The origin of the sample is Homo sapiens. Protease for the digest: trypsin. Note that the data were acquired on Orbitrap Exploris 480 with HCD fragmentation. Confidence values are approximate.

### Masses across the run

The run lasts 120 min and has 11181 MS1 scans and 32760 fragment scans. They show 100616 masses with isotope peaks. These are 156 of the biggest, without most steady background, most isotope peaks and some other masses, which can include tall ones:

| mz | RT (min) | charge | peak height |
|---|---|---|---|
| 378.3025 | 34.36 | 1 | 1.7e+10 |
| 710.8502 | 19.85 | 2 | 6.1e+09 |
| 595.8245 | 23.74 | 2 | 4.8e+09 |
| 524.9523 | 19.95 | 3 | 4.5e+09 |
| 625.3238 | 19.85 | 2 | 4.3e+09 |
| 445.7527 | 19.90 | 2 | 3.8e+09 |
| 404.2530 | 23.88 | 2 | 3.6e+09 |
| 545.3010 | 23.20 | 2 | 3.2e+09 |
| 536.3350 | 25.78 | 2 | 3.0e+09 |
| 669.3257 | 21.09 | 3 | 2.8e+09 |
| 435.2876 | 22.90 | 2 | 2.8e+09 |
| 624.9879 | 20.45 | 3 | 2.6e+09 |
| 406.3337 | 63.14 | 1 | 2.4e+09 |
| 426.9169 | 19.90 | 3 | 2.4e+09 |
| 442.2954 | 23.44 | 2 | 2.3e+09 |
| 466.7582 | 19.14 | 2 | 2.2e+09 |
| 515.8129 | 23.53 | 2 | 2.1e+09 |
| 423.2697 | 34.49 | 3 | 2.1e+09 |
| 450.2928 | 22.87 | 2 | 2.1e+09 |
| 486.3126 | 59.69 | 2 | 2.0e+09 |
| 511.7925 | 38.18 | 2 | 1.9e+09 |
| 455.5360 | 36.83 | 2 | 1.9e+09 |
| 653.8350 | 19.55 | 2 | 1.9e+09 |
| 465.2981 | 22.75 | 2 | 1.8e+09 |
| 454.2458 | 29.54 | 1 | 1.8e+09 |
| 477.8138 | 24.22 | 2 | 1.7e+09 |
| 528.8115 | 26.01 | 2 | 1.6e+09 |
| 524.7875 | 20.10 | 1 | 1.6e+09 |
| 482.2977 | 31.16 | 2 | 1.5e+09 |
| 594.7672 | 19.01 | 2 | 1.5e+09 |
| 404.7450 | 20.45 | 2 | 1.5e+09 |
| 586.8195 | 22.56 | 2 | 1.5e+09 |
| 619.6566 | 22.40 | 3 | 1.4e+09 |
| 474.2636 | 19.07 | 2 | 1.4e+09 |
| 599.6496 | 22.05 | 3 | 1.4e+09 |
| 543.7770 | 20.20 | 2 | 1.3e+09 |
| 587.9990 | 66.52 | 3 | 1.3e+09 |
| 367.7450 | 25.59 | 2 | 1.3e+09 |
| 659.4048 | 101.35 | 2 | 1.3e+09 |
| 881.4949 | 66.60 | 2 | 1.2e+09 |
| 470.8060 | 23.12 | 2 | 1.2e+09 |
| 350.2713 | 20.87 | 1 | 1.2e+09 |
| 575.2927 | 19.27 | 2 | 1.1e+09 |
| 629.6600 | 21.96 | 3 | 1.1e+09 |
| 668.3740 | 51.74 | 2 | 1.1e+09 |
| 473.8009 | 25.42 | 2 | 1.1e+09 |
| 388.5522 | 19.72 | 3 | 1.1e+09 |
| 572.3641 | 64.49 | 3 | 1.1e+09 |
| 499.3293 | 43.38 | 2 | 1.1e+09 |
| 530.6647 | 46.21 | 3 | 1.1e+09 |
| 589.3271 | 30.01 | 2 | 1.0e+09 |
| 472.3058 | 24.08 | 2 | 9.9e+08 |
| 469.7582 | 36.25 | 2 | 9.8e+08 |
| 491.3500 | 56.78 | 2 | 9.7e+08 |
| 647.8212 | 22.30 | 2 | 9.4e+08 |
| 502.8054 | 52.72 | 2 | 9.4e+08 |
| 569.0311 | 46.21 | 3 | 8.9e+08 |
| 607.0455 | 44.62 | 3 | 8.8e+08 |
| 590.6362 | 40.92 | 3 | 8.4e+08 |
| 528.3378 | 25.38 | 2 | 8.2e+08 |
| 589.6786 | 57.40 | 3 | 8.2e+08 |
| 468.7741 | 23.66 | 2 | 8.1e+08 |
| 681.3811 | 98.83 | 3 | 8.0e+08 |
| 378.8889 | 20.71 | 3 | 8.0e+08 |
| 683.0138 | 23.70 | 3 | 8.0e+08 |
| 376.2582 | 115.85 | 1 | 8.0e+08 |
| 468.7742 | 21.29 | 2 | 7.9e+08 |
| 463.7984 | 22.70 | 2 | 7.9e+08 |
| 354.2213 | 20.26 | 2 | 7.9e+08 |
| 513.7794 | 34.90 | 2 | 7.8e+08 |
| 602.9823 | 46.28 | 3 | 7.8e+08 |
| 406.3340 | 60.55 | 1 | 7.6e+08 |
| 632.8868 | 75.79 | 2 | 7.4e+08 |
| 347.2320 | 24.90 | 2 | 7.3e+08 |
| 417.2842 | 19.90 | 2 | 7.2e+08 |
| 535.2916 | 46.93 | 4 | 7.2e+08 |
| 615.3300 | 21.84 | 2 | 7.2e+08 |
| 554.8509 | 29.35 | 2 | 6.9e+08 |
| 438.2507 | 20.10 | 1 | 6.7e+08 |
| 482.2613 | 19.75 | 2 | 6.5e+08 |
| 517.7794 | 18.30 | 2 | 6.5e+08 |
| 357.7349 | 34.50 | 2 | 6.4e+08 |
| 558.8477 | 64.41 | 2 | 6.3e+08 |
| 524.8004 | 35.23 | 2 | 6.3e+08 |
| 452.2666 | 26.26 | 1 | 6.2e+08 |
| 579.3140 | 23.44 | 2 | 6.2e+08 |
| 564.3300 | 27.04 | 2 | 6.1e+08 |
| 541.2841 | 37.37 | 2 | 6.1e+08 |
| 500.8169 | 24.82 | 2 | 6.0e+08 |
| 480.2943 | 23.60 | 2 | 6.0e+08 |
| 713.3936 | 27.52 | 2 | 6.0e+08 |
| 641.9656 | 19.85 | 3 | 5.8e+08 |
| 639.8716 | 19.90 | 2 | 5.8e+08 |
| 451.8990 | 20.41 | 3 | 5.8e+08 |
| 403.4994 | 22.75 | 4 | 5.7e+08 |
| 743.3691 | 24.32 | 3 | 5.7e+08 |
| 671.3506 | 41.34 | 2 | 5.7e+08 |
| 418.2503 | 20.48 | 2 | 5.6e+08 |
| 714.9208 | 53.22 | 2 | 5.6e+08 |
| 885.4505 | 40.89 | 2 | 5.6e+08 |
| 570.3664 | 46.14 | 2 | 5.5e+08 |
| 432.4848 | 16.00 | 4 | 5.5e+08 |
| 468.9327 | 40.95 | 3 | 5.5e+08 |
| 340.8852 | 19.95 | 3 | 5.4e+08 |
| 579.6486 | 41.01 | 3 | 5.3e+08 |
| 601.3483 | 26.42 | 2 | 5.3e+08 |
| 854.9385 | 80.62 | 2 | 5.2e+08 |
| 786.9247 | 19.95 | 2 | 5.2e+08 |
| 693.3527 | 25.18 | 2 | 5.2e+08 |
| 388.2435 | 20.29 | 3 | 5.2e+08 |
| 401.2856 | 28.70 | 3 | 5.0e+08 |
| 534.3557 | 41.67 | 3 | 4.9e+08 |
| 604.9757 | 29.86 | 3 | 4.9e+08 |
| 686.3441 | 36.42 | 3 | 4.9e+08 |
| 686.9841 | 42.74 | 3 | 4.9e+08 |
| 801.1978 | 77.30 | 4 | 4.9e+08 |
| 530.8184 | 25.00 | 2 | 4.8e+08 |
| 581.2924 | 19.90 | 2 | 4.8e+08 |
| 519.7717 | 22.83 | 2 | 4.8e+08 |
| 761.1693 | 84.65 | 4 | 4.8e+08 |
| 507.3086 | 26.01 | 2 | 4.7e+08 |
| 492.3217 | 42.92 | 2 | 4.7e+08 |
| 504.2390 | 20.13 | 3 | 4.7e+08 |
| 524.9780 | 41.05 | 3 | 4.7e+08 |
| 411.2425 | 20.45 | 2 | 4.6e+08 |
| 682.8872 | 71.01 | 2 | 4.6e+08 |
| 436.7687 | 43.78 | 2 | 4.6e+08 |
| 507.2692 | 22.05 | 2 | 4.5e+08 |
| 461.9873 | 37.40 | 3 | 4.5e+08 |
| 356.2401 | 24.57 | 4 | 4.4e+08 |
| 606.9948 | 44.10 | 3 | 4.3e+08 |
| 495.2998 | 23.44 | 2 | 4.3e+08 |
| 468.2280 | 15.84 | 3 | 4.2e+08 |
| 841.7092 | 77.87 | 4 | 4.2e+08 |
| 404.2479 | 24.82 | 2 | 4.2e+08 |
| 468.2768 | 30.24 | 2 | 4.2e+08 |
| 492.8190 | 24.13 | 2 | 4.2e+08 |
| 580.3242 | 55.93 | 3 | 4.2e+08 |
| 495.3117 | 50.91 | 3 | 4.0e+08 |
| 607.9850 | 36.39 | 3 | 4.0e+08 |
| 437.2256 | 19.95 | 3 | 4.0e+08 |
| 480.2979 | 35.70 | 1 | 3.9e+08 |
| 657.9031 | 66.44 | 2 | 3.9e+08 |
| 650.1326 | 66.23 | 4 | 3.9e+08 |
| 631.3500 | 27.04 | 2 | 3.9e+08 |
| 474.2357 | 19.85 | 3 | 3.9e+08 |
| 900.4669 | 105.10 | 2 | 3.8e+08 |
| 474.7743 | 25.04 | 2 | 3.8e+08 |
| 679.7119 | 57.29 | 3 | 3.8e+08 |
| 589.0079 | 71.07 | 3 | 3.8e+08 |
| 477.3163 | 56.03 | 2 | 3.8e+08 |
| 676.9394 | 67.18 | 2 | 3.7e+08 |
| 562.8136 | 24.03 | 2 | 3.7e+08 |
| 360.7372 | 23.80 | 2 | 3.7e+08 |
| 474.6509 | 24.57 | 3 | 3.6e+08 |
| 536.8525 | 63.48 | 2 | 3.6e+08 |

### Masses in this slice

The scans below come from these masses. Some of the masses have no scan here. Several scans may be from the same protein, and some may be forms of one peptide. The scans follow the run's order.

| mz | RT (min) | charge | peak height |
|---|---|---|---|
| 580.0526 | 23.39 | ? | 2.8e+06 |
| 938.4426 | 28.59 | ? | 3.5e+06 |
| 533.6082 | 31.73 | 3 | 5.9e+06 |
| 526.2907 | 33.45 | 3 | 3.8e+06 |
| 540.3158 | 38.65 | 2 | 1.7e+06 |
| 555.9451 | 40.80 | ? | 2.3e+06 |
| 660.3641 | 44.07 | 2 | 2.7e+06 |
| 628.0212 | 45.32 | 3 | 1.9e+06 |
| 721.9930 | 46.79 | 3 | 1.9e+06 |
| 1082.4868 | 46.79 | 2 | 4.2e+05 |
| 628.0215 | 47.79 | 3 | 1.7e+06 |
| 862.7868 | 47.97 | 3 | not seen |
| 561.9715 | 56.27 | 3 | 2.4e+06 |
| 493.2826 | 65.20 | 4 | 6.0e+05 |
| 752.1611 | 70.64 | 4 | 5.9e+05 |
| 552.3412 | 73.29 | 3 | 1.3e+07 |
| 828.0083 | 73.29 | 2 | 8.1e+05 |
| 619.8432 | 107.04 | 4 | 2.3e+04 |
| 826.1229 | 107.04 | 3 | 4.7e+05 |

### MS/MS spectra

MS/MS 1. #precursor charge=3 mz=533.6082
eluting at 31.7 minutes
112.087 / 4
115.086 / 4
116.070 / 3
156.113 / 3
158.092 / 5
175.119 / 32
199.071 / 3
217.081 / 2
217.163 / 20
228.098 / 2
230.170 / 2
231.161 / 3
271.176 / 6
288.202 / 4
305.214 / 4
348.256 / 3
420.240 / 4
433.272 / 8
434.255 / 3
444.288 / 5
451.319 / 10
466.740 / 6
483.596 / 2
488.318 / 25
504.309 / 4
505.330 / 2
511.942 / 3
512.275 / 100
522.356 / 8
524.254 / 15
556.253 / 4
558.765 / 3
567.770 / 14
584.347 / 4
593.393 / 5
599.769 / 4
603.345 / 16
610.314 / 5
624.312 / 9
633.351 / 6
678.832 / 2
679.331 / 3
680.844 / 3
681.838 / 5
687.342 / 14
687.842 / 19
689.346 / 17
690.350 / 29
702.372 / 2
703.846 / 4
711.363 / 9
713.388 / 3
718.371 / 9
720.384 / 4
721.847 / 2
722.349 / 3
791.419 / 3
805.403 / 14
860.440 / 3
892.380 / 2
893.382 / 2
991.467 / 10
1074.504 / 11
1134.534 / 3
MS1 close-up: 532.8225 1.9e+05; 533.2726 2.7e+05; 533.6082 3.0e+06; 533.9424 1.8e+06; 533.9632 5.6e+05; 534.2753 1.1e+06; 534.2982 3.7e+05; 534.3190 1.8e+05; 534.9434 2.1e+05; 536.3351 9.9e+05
Fragment assignments:
mz,ion
512.28,prec-CH4SO^3+
175.12,y1
488.32,y4
603.35,y5
805.40,y7
1074.50,y10-CH4SO
991.47,y9
718.37,y6
271.18,y2-NH3
158.09,y1-NH3
599.77,b8^2+
112.09,imm(R-NH3)
703.85,b10-H2O^2+
288.20,y2
305.21,tag ion
556.25,b7^2+
1134.53,b8-CH4SO
231.16,b1^2+
Suggested sequence: (tmtpro)-RM(ox)GESDDSILR (confident)
Protein: Small ribosomal subunit protein eS21 (RPS21, P63220)
Likely also present: (tmtpro)-QAESASEAAK(tmtpro) (3+, m/z 533.96): y1 451.32, b2 504.31, y2 522.36, y3 593.39, b3 633.35, b4 720.38, b5 791.42

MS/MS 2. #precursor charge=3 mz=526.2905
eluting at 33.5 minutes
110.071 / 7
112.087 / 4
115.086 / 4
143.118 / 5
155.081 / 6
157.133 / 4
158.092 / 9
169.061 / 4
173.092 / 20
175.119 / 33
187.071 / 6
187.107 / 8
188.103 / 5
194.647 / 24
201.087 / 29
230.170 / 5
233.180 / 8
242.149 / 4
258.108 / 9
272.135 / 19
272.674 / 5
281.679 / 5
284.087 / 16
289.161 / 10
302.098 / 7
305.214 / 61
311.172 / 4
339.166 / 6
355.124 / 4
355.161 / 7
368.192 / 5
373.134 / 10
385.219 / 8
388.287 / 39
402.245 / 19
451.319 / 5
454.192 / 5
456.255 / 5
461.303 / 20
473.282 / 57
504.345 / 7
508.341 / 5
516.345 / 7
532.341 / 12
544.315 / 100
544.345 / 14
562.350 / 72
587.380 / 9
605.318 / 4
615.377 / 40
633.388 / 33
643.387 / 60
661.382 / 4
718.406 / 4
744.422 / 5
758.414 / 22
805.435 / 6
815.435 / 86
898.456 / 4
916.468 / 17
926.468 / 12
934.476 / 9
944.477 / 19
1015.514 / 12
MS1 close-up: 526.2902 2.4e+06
Fragment assignments:
mz,ion
544.32,y5
815.44,y8
562.35,b2
305.21,tag ion
643.39,y6
473.28,y4
615.38,b3-H2O
633.39,b3
175.12,y1
201.09,int. AE
758.41,y7
173.09,int. AE-CO
944.48,y9
272.14,y2-NH3
402.25,y3
916.47,b6-H2O
284.09,int. EGD-H2O
544.35,b2-H2O
1015.51,y10
926.47,y9-H2O
289.16,y2
373.13,int. AEGD
258.11,int. AEG
934.48,b6
158.09,y1-NH3
385.22,y3-NH3
504.35,int. K(tmtpro)A
302.10,int. EGD
187.07,int. EG
281.68,b2^2+
456.26,y4-NH3
744.42,b4-H2O
272.67,b2-H2O^2+
169.06,int. EG-H2O
112.09,imm(R-NH3)
242.15,int. VAA
Suggested sequence: EK(tmtpro)AEGDVAALNR (confident)
Protein: Tropomyosin alpha-4 chain (TPM4, P67936)

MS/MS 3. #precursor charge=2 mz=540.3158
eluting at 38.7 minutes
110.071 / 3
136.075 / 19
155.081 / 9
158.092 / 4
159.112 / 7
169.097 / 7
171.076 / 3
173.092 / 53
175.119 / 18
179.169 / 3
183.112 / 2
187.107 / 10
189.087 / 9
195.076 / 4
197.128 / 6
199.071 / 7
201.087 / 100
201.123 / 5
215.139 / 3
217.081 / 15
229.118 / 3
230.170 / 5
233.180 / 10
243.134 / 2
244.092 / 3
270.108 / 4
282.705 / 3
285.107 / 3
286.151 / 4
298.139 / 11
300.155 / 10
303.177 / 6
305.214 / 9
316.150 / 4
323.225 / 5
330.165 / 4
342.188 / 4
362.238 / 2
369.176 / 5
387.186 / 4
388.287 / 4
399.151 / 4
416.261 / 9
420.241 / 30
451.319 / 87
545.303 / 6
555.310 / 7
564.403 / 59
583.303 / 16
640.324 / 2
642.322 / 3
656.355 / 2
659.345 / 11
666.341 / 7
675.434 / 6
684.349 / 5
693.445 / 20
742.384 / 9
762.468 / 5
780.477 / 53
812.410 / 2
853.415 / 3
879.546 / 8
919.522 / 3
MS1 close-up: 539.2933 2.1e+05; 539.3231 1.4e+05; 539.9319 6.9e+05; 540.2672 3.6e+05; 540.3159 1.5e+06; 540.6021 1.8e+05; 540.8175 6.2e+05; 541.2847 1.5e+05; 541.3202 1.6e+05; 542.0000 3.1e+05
Fragment assignments:
mz,ion
201.09,b2
451.32,y1
564.40,y2
173.09,a2
780.48,y4
693.45,y3
217.08,int. SE
298.14,int. EVS-H2O
187.11,int. VS
300.16,b3
305.21,tag ion
189.09,int. SE-CO
879.55,y5
199.07,int. SE-H2O
159.11,int. VS-CO
169.10,int. VS-H2O
675.43,y3-H2O
369.18,b4-H2O
762.47,y4-H2O
201.12,int. EV-CO
330.17,int. SEL
316.15,int. EVS
387.19,b4
229.12,int. EV
215.14,int. EL-CO
243.13,int. EL
Suggested sequence: AEVSELK(tmtpro) (confident)
Protein: Tropomyosin alpha-4 chain (TPM4, P67936) (or a close relative)

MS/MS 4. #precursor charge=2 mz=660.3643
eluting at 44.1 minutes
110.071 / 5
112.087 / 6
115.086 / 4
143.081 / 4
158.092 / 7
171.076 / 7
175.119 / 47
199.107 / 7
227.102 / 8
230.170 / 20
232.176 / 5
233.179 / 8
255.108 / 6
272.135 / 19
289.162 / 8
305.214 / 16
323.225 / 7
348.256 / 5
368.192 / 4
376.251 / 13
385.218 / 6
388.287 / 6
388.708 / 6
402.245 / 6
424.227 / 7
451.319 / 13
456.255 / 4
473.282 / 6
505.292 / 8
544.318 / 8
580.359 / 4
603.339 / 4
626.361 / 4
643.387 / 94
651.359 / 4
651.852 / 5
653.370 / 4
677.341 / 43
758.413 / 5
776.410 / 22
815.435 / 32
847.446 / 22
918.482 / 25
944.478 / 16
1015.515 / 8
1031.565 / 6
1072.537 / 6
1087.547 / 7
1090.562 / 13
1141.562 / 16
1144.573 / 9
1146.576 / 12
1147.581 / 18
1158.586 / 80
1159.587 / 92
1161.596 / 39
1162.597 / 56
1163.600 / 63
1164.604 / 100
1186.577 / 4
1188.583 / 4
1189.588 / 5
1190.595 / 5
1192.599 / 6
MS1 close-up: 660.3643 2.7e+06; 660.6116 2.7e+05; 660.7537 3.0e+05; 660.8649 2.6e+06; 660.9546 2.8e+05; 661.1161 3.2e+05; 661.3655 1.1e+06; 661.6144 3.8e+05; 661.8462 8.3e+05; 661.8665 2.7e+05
Relative to scan 2, the neutral mass is about 257.14 Da lighter. Recurring here: that scan's y2, y3, y4, y5, y6, y7, y8 and y9. Shifted by that mass: that scan's b3 to 376.25 (b1 here), b6 to 677.34 (b4 here).
Fragment assignments:
mz,ion
643.39,y6
175.12,y1
677.34,b4
815.44,y8
918.48,b7
847.45,b6
776.41,b5
272.14,y2-NH3
305.21,tag ion
944.48,y9
376.25,b1
505.29,b2
289.16,y2
544.32,y5
158.09,y1-NH3
1031.57,b8
402.25,y3
385.22,y3-NH3
473.28,y4
112.09,imm(R-NH3)
758.41,y7
348.26,a1
651.85,prec-NH3^2+
651.36,prec-H2O^2+
456.26,y4-NH3
626.36,y6-NH3
Suggested sequence: (tmtpro)-AEGDVAALNR (confident)
Protein: Tropomyosin alpha-4 chain (TPM4, P67936)

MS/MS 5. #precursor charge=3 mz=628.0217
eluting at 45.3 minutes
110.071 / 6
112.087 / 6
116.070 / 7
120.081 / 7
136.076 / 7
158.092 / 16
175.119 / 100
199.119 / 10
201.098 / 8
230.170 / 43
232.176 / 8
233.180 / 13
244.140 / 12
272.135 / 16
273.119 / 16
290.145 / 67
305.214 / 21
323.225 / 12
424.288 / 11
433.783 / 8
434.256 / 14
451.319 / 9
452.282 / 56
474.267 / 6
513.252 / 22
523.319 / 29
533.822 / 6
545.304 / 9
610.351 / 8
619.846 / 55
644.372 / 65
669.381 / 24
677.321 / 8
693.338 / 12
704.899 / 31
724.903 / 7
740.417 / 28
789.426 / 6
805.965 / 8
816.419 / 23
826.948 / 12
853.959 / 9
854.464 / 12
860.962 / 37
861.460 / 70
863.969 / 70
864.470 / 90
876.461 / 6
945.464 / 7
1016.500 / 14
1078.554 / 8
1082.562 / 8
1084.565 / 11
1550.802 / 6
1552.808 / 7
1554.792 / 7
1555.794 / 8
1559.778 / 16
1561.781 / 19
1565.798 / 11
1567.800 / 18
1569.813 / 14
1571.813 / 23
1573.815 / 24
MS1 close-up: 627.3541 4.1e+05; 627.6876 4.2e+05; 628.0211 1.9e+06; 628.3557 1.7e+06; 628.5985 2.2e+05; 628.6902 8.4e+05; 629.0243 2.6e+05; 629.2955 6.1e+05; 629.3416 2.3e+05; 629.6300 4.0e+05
Fragment assignments:
mz,ion
175.12,y1
290.15,y2
644.37,y6
619.85,b6^2+
704.90,b8^2+
740.42,b9^2+
669.38,b7^2+
816.42,y8
305.21,tag ion
273.12,y2-NH3
272.14,y2-H2O
158.09,y1-NH3
1016.50,y10
434.26,b1
854.46,b11^2+
545.30,y5
433.78,b2^2+
945.46,y9
724.90,y11^2+
112.09,imm(R-NH3)
474.27,y4
533.82,b4^2+
Suggested sequence: (tmtpro)-EK(tmtpro)AEGDVAALN(deam)R (confident)
Protein: Tropomyosin alpha-4 chain (TPM4, P67936)

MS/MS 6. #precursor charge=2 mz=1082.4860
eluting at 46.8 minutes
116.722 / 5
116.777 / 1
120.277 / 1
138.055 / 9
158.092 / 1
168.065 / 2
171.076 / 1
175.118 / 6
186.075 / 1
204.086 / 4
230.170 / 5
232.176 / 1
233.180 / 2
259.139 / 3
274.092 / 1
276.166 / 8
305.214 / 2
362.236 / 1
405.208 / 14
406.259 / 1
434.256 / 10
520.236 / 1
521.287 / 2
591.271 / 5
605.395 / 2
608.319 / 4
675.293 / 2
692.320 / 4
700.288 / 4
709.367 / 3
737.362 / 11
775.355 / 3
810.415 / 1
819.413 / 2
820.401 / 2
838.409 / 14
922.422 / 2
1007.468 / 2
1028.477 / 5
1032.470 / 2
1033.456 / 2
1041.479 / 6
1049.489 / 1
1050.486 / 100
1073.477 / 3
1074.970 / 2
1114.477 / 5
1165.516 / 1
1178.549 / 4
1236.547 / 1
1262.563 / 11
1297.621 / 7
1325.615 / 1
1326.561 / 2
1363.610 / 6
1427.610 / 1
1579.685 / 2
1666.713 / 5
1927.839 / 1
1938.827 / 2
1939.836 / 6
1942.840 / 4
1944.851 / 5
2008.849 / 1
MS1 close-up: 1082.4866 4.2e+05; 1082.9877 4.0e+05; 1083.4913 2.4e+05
Fragment assignments:
mz,ion
1050.49,b7
838.41,b5
405.21,y3
1262.56,y11-CH4SO
737.36,b4
434.26,b1
276.17,y2
1297.62,a9
175.12,y1
1363.61,y12-CH4SO
1666.71,y15-CH4SO
591.27,y5
1114.48,y9
1178.55,b8
608.32,b3
692.32,y6
259.14,y2-NH3
709.37,a4
775.36,y7-CH4SO
1073.48,prec-H2O^2+
675.29,y6-NH3
820.40,b5-H2O
521.29,b2
305.21,tag ion
1326.56,y11
922.42,y8-CH4SO
1579.69,y14-CH4SO
1032.47,b7-H2O
810.42,a5
1325.62,b9
406.26,a1
158.09,y1-NH3
1427.61,y12
1165.52,y10-CH4SO
520.24,y4
Suggested sequence: (tmtpro)-ESSETPDQFM(ox)TADETR (confident)
Protein: CD44 antigen (CD44, P16070)

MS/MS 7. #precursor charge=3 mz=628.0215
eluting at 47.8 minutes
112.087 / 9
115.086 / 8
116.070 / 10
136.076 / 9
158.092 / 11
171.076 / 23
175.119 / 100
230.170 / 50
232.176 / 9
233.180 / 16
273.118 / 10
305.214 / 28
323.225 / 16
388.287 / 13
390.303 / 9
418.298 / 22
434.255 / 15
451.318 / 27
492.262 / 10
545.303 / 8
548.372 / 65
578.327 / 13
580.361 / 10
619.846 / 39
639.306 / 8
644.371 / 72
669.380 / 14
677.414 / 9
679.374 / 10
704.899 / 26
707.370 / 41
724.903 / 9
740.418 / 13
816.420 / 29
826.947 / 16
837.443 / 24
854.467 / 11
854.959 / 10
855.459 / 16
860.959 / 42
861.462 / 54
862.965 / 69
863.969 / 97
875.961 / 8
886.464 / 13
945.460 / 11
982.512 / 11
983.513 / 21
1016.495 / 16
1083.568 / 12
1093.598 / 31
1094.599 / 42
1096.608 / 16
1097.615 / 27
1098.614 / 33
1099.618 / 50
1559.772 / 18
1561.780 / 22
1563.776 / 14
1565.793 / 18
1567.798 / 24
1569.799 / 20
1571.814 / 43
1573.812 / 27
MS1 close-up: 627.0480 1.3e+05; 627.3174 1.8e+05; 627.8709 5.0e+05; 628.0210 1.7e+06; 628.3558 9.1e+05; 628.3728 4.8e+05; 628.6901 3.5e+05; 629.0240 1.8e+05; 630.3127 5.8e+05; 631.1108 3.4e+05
The same precursor as scan 5, but 2 min later. Recurring here: that scan's b11^2+, y1, y5, y6, y8, y9, y10 and y11^2+.
Fragment assignments:
mz,ion
175.12,y1
644.37,y6
619.85,b6^2+
816.42,y8
305.21,tag ion
704.90,b8^2+
1016.50,y10
434.26,b1
669.38,b7^2+
740.42,b9^2+
945.46,y9
158.09,y1-NH3
854.47,b11^2+
273.12,y2-NH3
724.90,y11^2+
112.09,imm(R-NH3)
545.30,y5
Suggested sequence: (tmtpro)-EK(tmtpro)AEGDVAALN(deam)R (confident)
Protein: Tropomyosin alpha-4 chain (TPM4, P67936)

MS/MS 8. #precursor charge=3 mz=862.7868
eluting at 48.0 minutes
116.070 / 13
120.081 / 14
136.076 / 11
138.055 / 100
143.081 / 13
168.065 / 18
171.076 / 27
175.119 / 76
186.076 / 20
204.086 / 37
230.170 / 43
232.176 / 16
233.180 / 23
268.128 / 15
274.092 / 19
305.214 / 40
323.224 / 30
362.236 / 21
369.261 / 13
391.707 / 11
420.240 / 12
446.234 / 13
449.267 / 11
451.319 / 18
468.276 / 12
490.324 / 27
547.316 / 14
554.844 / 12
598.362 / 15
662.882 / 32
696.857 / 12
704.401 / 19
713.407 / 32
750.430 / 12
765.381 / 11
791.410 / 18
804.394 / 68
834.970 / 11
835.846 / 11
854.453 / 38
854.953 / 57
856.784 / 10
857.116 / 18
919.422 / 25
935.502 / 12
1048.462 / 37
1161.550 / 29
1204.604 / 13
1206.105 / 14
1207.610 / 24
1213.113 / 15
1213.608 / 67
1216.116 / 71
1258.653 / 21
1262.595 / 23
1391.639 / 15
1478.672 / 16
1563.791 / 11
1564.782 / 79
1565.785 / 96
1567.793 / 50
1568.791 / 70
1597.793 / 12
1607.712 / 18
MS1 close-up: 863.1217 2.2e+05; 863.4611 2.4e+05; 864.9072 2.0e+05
Fragment assignments:
mz,ion
175.12,y1
804.39,y8
305.21,tag ion
1048.46,y10
662.88,b6^2+
713.41,b7^2+
1161.55,y11
490.32,b3^2+
919.42,y9
1262.60,y12
704.40,b7-H2O^2+
857.12,prec-NH3^3+
1607.71,y15
1478.67,y14
598.36,b5^2+
1391.64,y13
369.26,b1^2+
554.84,b4^2+
935.50,b11^2+
856.78,prec-H2O^3+
Suggested sequence: (tmtpro)-K(tmtpro)IEESETIEDSSNQAAAR (confident)
Protein: Oxidation resistance protein 1 (OXR1, Q8N573)

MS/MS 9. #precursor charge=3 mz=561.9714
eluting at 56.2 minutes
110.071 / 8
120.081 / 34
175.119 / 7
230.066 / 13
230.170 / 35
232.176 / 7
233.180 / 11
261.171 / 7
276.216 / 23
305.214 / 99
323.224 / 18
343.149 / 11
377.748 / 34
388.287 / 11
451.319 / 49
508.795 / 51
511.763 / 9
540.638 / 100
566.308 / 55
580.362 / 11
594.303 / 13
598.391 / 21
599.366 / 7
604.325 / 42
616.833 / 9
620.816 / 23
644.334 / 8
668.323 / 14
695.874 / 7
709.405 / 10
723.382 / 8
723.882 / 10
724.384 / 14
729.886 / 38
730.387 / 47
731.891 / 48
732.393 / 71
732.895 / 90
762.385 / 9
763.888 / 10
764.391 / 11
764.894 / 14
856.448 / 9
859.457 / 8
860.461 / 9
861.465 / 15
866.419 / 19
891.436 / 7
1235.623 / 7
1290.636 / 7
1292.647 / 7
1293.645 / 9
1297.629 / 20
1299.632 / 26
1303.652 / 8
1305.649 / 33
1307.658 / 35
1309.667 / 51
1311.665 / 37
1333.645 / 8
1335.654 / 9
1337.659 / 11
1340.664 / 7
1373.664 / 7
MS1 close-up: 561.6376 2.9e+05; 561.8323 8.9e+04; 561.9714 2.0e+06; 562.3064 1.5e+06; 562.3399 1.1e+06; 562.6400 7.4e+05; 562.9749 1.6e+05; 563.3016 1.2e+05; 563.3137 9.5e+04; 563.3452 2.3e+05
Fragment assignments:
mz,ion
540.64,prec-CH4SO^3+
305.21,tag ion
566.31,y6^2+
508.80,y5^2+
451.32,y1
604.33,b3-CH4SO
377.75,y3^2+
120.08,imm(F)
598.39,y2
866.42,b5-CH4SO
668.32,b3
616.83,y7^2+
Suggested sequence: (tmtpro)-M(ox)TDFDRFK(tmtpro) (confident)
Protein: Large ribosomal subunit protein eL14 (RPL14, P50914)

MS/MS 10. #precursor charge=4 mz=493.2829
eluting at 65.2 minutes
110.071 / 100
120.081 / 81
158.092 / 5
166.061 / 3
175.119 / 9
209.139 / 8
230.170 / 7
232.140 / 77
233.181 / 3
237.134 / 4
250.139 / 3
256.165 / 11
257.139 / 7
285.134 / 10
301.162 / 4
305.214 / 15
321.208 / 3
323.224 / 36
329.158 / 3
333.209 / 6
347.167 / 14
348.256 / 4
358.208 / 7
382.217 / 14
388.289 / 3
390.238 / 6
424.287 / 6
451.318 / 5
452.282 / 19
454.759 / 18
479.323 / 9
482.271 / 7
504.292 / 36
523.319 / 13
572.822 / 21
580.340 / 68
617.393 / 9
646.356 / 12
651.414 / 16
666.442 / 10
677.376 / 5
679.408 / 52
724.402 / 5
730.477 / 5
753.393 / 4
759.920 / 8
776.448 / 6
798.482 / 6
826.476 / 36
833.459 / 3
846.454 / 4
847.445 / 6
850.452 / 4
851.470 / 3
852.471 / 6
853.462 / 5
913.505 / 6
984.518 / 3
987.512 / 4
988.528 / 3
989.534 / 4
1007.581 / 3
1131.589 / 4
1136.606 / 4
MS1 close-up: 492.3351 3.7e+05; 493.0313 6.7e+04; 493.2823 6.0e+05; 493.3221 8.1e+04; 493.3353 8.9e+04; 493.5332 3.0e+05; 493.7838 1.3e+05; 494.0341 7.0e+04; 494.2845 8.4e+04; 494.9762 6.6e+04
Fragment assignments:
mz,ion
110.07,imm(H)
120.08,imm(F)
232.14,y2
580.34,b3
679.41,b4
504.29,y6^2+
826.48,b5
572.82,y7^2+
452.28,b1
454.76,y5^2+
651.41,a4
305.21,tag ion
382.22,y7^3+
347.17,y3
523.32,b2
646.36,y8^2+
285.13,int. FH
175.12,y1
209.14,int. HV-CO
759.92,y11^2+
482.27,b6^2+
257.14,int. FH-CO
798.48,a5
776.45,int. VEK(tmtpro)N(deam)
390.24,y4^2+
424.29,a1
724.40,y10^2+
677.38,int. EK(tmtpro)N(deam)
158.09,y1-NH3
237.13,int. HV
1007.58,y6
329.16,y3-H2O
Suggested sequence: (tmtpro)-FAGVFHVEK(tmtpro)N(deam)GR (confident)
Protein: CD44 antigen (CD44, P16070)

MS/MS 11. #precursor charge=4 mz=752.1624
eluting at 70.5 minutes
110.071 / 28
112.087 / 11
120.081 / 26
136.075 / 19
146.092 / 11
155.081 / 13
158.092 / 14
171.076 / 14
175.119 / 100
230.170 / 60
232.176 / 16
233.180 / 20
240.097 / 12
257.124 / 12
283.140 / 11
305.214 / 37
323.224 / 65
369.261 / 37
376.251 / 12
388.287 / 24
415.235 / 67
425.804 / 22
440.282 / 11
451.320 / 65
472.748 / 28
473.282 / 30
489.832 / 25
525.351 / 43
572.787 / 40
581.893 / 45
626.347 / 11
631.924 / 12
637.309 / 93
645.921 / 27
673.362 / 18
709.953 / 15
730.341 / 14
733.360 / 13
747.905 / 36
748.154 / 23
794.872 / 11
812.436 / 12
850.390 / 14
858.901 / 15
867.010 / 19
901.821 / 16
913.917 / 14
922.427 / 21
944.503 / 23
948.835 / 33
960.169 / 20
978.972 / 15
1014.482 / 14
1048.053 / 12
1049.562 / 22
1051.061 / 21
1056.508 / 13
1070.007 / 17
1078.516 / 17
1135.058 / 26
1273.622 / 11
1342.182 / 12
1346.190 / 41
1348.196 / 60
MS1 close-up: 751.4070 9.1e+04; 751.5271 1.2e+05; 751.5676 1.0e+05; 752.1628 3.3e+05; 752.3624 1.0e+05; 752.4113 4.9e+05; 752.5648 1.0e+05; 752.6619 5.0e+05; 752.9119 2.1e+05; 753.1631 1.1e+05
Fragment assignments:
mz,ion
175.12,y1
637.31,y11^2+
415.24,y7^2+
581.89,b5^2+
525.35,b4^2+
572.79,y10^2+
305.21,tag ion
369.26,b1^2+
747.91,prec-NH3^4+
473.28,y4
472.75,y8^2+
645.92,b6^2+
1135.06,y20^2+
489.83,b3^2+
748.15,prec-NH3^4+ M+1
425.80,b2^2+
922.43,y16^2+
867.01,b10^2+
673.36,y6
1078.52,y19^2+
1070.01,y19-NH3^2+
901.82,b19^3+
709.95,b7^2+
978.97,y17^2+
913.92,y16-NH3^2+
1014.48,y18^2+
730.34,y13^2+
158.09,y1-NH3
1056.51,y9-NH3
812.44,y7-NH3
257.12,int. QQ
1273.62,y11
112.09,imm(R-NH3)
Suggested sequence: (tmtpro)-K(tmtpro)IQALQQQADEAEDRAQ(deam)GLQR (fairly confident) / (tmtpro)-K(tmtpro)IQALQQQADEAEDRAQGLQ(deam)R (doubtful)
Protein: Tropomyosin alpha-4 chain (TPM4, P67936)

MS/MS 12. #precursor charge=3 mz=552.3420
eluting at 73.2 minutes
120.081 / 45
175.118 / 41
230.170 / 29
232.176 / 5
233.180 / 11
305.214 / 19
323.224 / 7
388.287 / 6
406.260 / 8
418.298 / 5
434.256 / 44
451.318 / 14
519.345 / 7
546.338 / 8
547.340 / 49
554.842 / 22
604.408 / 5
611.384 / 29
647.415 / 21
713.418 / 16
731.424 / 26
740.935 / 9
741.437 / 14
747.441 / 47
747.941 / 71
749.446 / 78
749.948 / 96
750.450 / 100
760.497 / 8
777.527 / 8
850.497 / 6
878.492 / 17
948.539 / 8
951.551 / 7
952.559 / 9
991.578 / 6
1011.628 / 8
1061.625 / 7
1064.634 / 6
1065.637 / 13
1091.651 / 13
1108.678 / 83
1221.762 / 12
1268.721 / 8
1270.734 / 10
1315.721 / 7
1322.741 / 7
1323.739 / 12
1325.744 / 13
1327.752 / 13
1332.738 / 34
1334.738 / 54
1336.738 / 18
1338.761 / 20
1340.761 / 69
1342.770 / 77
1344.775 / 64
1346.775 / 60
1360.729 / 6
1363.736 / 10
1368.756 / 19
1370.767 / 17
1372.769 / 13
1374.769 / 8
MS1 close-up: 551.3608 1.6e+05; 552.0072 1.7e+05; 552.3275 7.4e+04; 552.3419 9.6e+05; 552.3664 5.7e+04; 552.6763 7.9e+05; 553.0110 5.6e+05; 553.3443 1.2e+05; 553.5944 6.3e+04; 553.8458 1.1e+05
Fragment assignments:
mz,ion
1108.68,y7
547.34,b2
120.08,imm(F)
434.26,b1
175.12,y1
611.38,y8^2+
731.42,b4
554.84,y7^2+
647.42,y3-NH3
305.21,tag ion
878.49,b5
713.42,b4-H2O
1091.65,y7-NH3
1221.76,y8
760.50,y4-NH3
406.26,a1
546.34,prec-H2O^3+
777.53,y4
1011.63,y6
519.35,a2
850.50,a5
991.58,b6
Suggested sequence: (tmtpro)-ELPSFLGK(tmtpro)R (confident)
Protein: Protein S100-A4 (S100A4, P26447)

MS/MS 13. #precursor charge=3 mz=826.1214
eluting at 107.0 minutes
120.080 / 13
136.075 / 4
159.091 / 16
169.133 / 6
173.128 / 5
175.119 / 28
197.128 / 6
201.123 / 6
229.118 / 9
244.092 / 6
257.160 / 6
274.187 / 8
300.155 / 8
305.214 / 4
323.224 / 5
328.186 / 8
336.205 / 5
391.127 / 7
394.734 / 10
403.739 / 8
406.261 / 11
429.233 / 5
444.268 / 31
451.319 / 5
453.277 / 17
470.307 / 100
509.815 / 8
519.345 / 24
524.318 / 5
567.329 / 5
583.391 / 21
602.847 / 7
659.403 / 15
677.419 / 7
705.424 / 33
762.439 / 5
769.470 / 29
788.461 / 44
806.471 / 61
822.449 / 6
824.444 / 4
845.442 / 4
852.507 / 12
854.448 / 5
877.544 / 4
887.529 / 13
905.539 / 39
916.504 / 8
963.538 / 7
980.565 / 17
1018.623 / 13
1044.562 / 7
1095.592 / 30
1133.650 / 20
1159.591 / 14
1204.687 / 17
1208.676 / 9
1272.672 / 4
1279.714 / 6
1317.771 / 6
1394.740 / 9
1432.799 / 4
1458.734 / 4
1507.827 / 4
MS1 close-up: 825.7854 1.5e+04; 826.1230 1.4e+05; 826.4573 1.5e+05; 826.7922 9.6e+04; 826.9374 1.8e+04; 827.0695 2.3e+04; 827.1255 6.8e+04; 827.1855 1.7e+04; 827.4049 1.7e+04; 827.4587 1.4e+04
Fragment assignments:
mz,ion
470.31,y4
806.47,b4
788.46,b4-H2O
905.54,b5
705.42,b3
1095.59,y9-CH4SO
769.47,y6
175.12,y1
519.35,b2
583.39,y5
1133.65,b7
1204.69,b8
980.57,y8-CH4SO
453.28,y4-NH3
159.09,imm(W)
1159.59,y9
887.53,b5-H2O
1018.62,b6
852.51,y7-CH4SO
406.26,b1
1208.68,y10-CH4SO
1394.74,y12-CH4SO
229.12,int. LD
274.19,y2
300.16,int. LDA
916.50,y7
328.19,int. VLD
391.13,int. DQM(ox)
1044.56,y8
1279.71,y11-CH4SO
257.16,y2-NH3
197.13,int. PV
169.13,int. PV-CO
201.12,int. TV
244.09,int. DQ
1317.77,b9
429.23,int. TVLD
173.13,int. TV-CO
1507.83,y13-CH4SO
877.54,a5
1432.80,b10
1458.73,y12
305.21,tag ion
1272.67,y10
Suggested sequence: (tmtpro)-TLWTVLDAIDQM(ox)WLPVVR (confident)
Protein: Phosphoglycerate mutase 1 (PGAM1, P18669) (or a close relative)

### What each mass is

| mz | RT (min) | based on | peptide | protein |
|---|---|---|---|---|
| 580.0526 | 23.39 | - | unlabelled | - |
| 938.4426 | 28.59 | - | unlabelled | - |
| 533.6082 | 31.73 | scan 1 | (tmtpro)-RM(ox)GESDDSILR | RPS21 |
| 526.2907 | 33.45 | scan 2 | EK(tmtpro)AEGDVAALNR | TPM4 |
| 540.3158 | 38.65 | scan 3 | AEVSELK(tmtpro) | TPM4 (or a close relative) |
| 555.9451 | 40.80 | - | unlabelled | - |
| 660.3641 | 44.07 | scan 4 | (tmtpro)-AEGDVAALNR | TPM4 |
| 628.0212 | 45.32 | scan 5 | (tmtpro)-EK(tmtpro)AEGDVAALN(deam)R | TPM4 |
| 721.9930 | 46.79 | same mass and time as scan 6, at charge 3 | (tmtpro)-ESSETPDQFM(ox)TADETR | CD44 |
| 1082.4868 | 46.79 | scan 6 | (tmtpro)-ESSETPDQFM(ox)TADETR | CD44 |
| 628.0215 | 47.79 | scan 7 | (tmtpro)-EK(tmtpro)AEGDVAALN(deam)R | TPM4 |
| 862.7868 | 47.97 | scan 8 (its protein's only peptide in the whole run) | (tmtpro)-K(tmtpro)IEESETIEDSSNQAAAR | OXR1 (rests on one peptide) |
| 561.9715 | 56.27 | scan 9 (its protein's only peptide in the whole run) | (tmtpro)-M(ox)TDFDRFK(tmtpro) | RPL14 (rests on one peptide) |
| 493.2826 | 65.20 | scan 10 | (tmtpro)-FAGVFHVEK(tmtpro)N(deam)GR | CD44 |
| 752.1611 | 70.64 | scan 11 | (tmtpro)-K(tmtpro)IQALQQQADEAEDRAQ(deam)GLQR (site uncertain) | TPM4 |
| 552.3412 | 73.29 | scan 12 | (tmtpro)-ELPSFLGK(tmtpro)R | S100A4 |
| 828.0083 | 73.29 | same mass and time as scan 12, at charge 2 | (tmtpro)-ELPSFLGK(tmtpro)R | S100A4 |
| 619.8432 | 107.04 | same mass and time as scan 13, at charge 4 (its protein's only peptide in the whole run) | (tmtpro)-TLWTVLDAIDQM(ox)WLPVVR | PGAM1 (or a close relative) (rests on one peptide) |
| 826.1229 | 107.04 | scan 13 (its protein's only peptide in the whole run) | (tmtpro)-TLWTVLDAIDQM(ox)WLPVVR | PGAM1 (or a close relative) (rests on one peptide) |

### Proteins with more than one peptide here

- Scans 2, 3, 4, 5, 7 and 11: 4 peptides of Tropomyosin alpha-4 chain (TPM4, P67936). These scans cover residues 13-33, 43-54 and 147-153 of its 248 residues. 1 of the peptides could also come from a close relative.
- Scans 6 and 10: 2 peptides of CD44 antigen (CD44, P16070). These scans cover residues 30-41 and 716-731 of its 742 residues.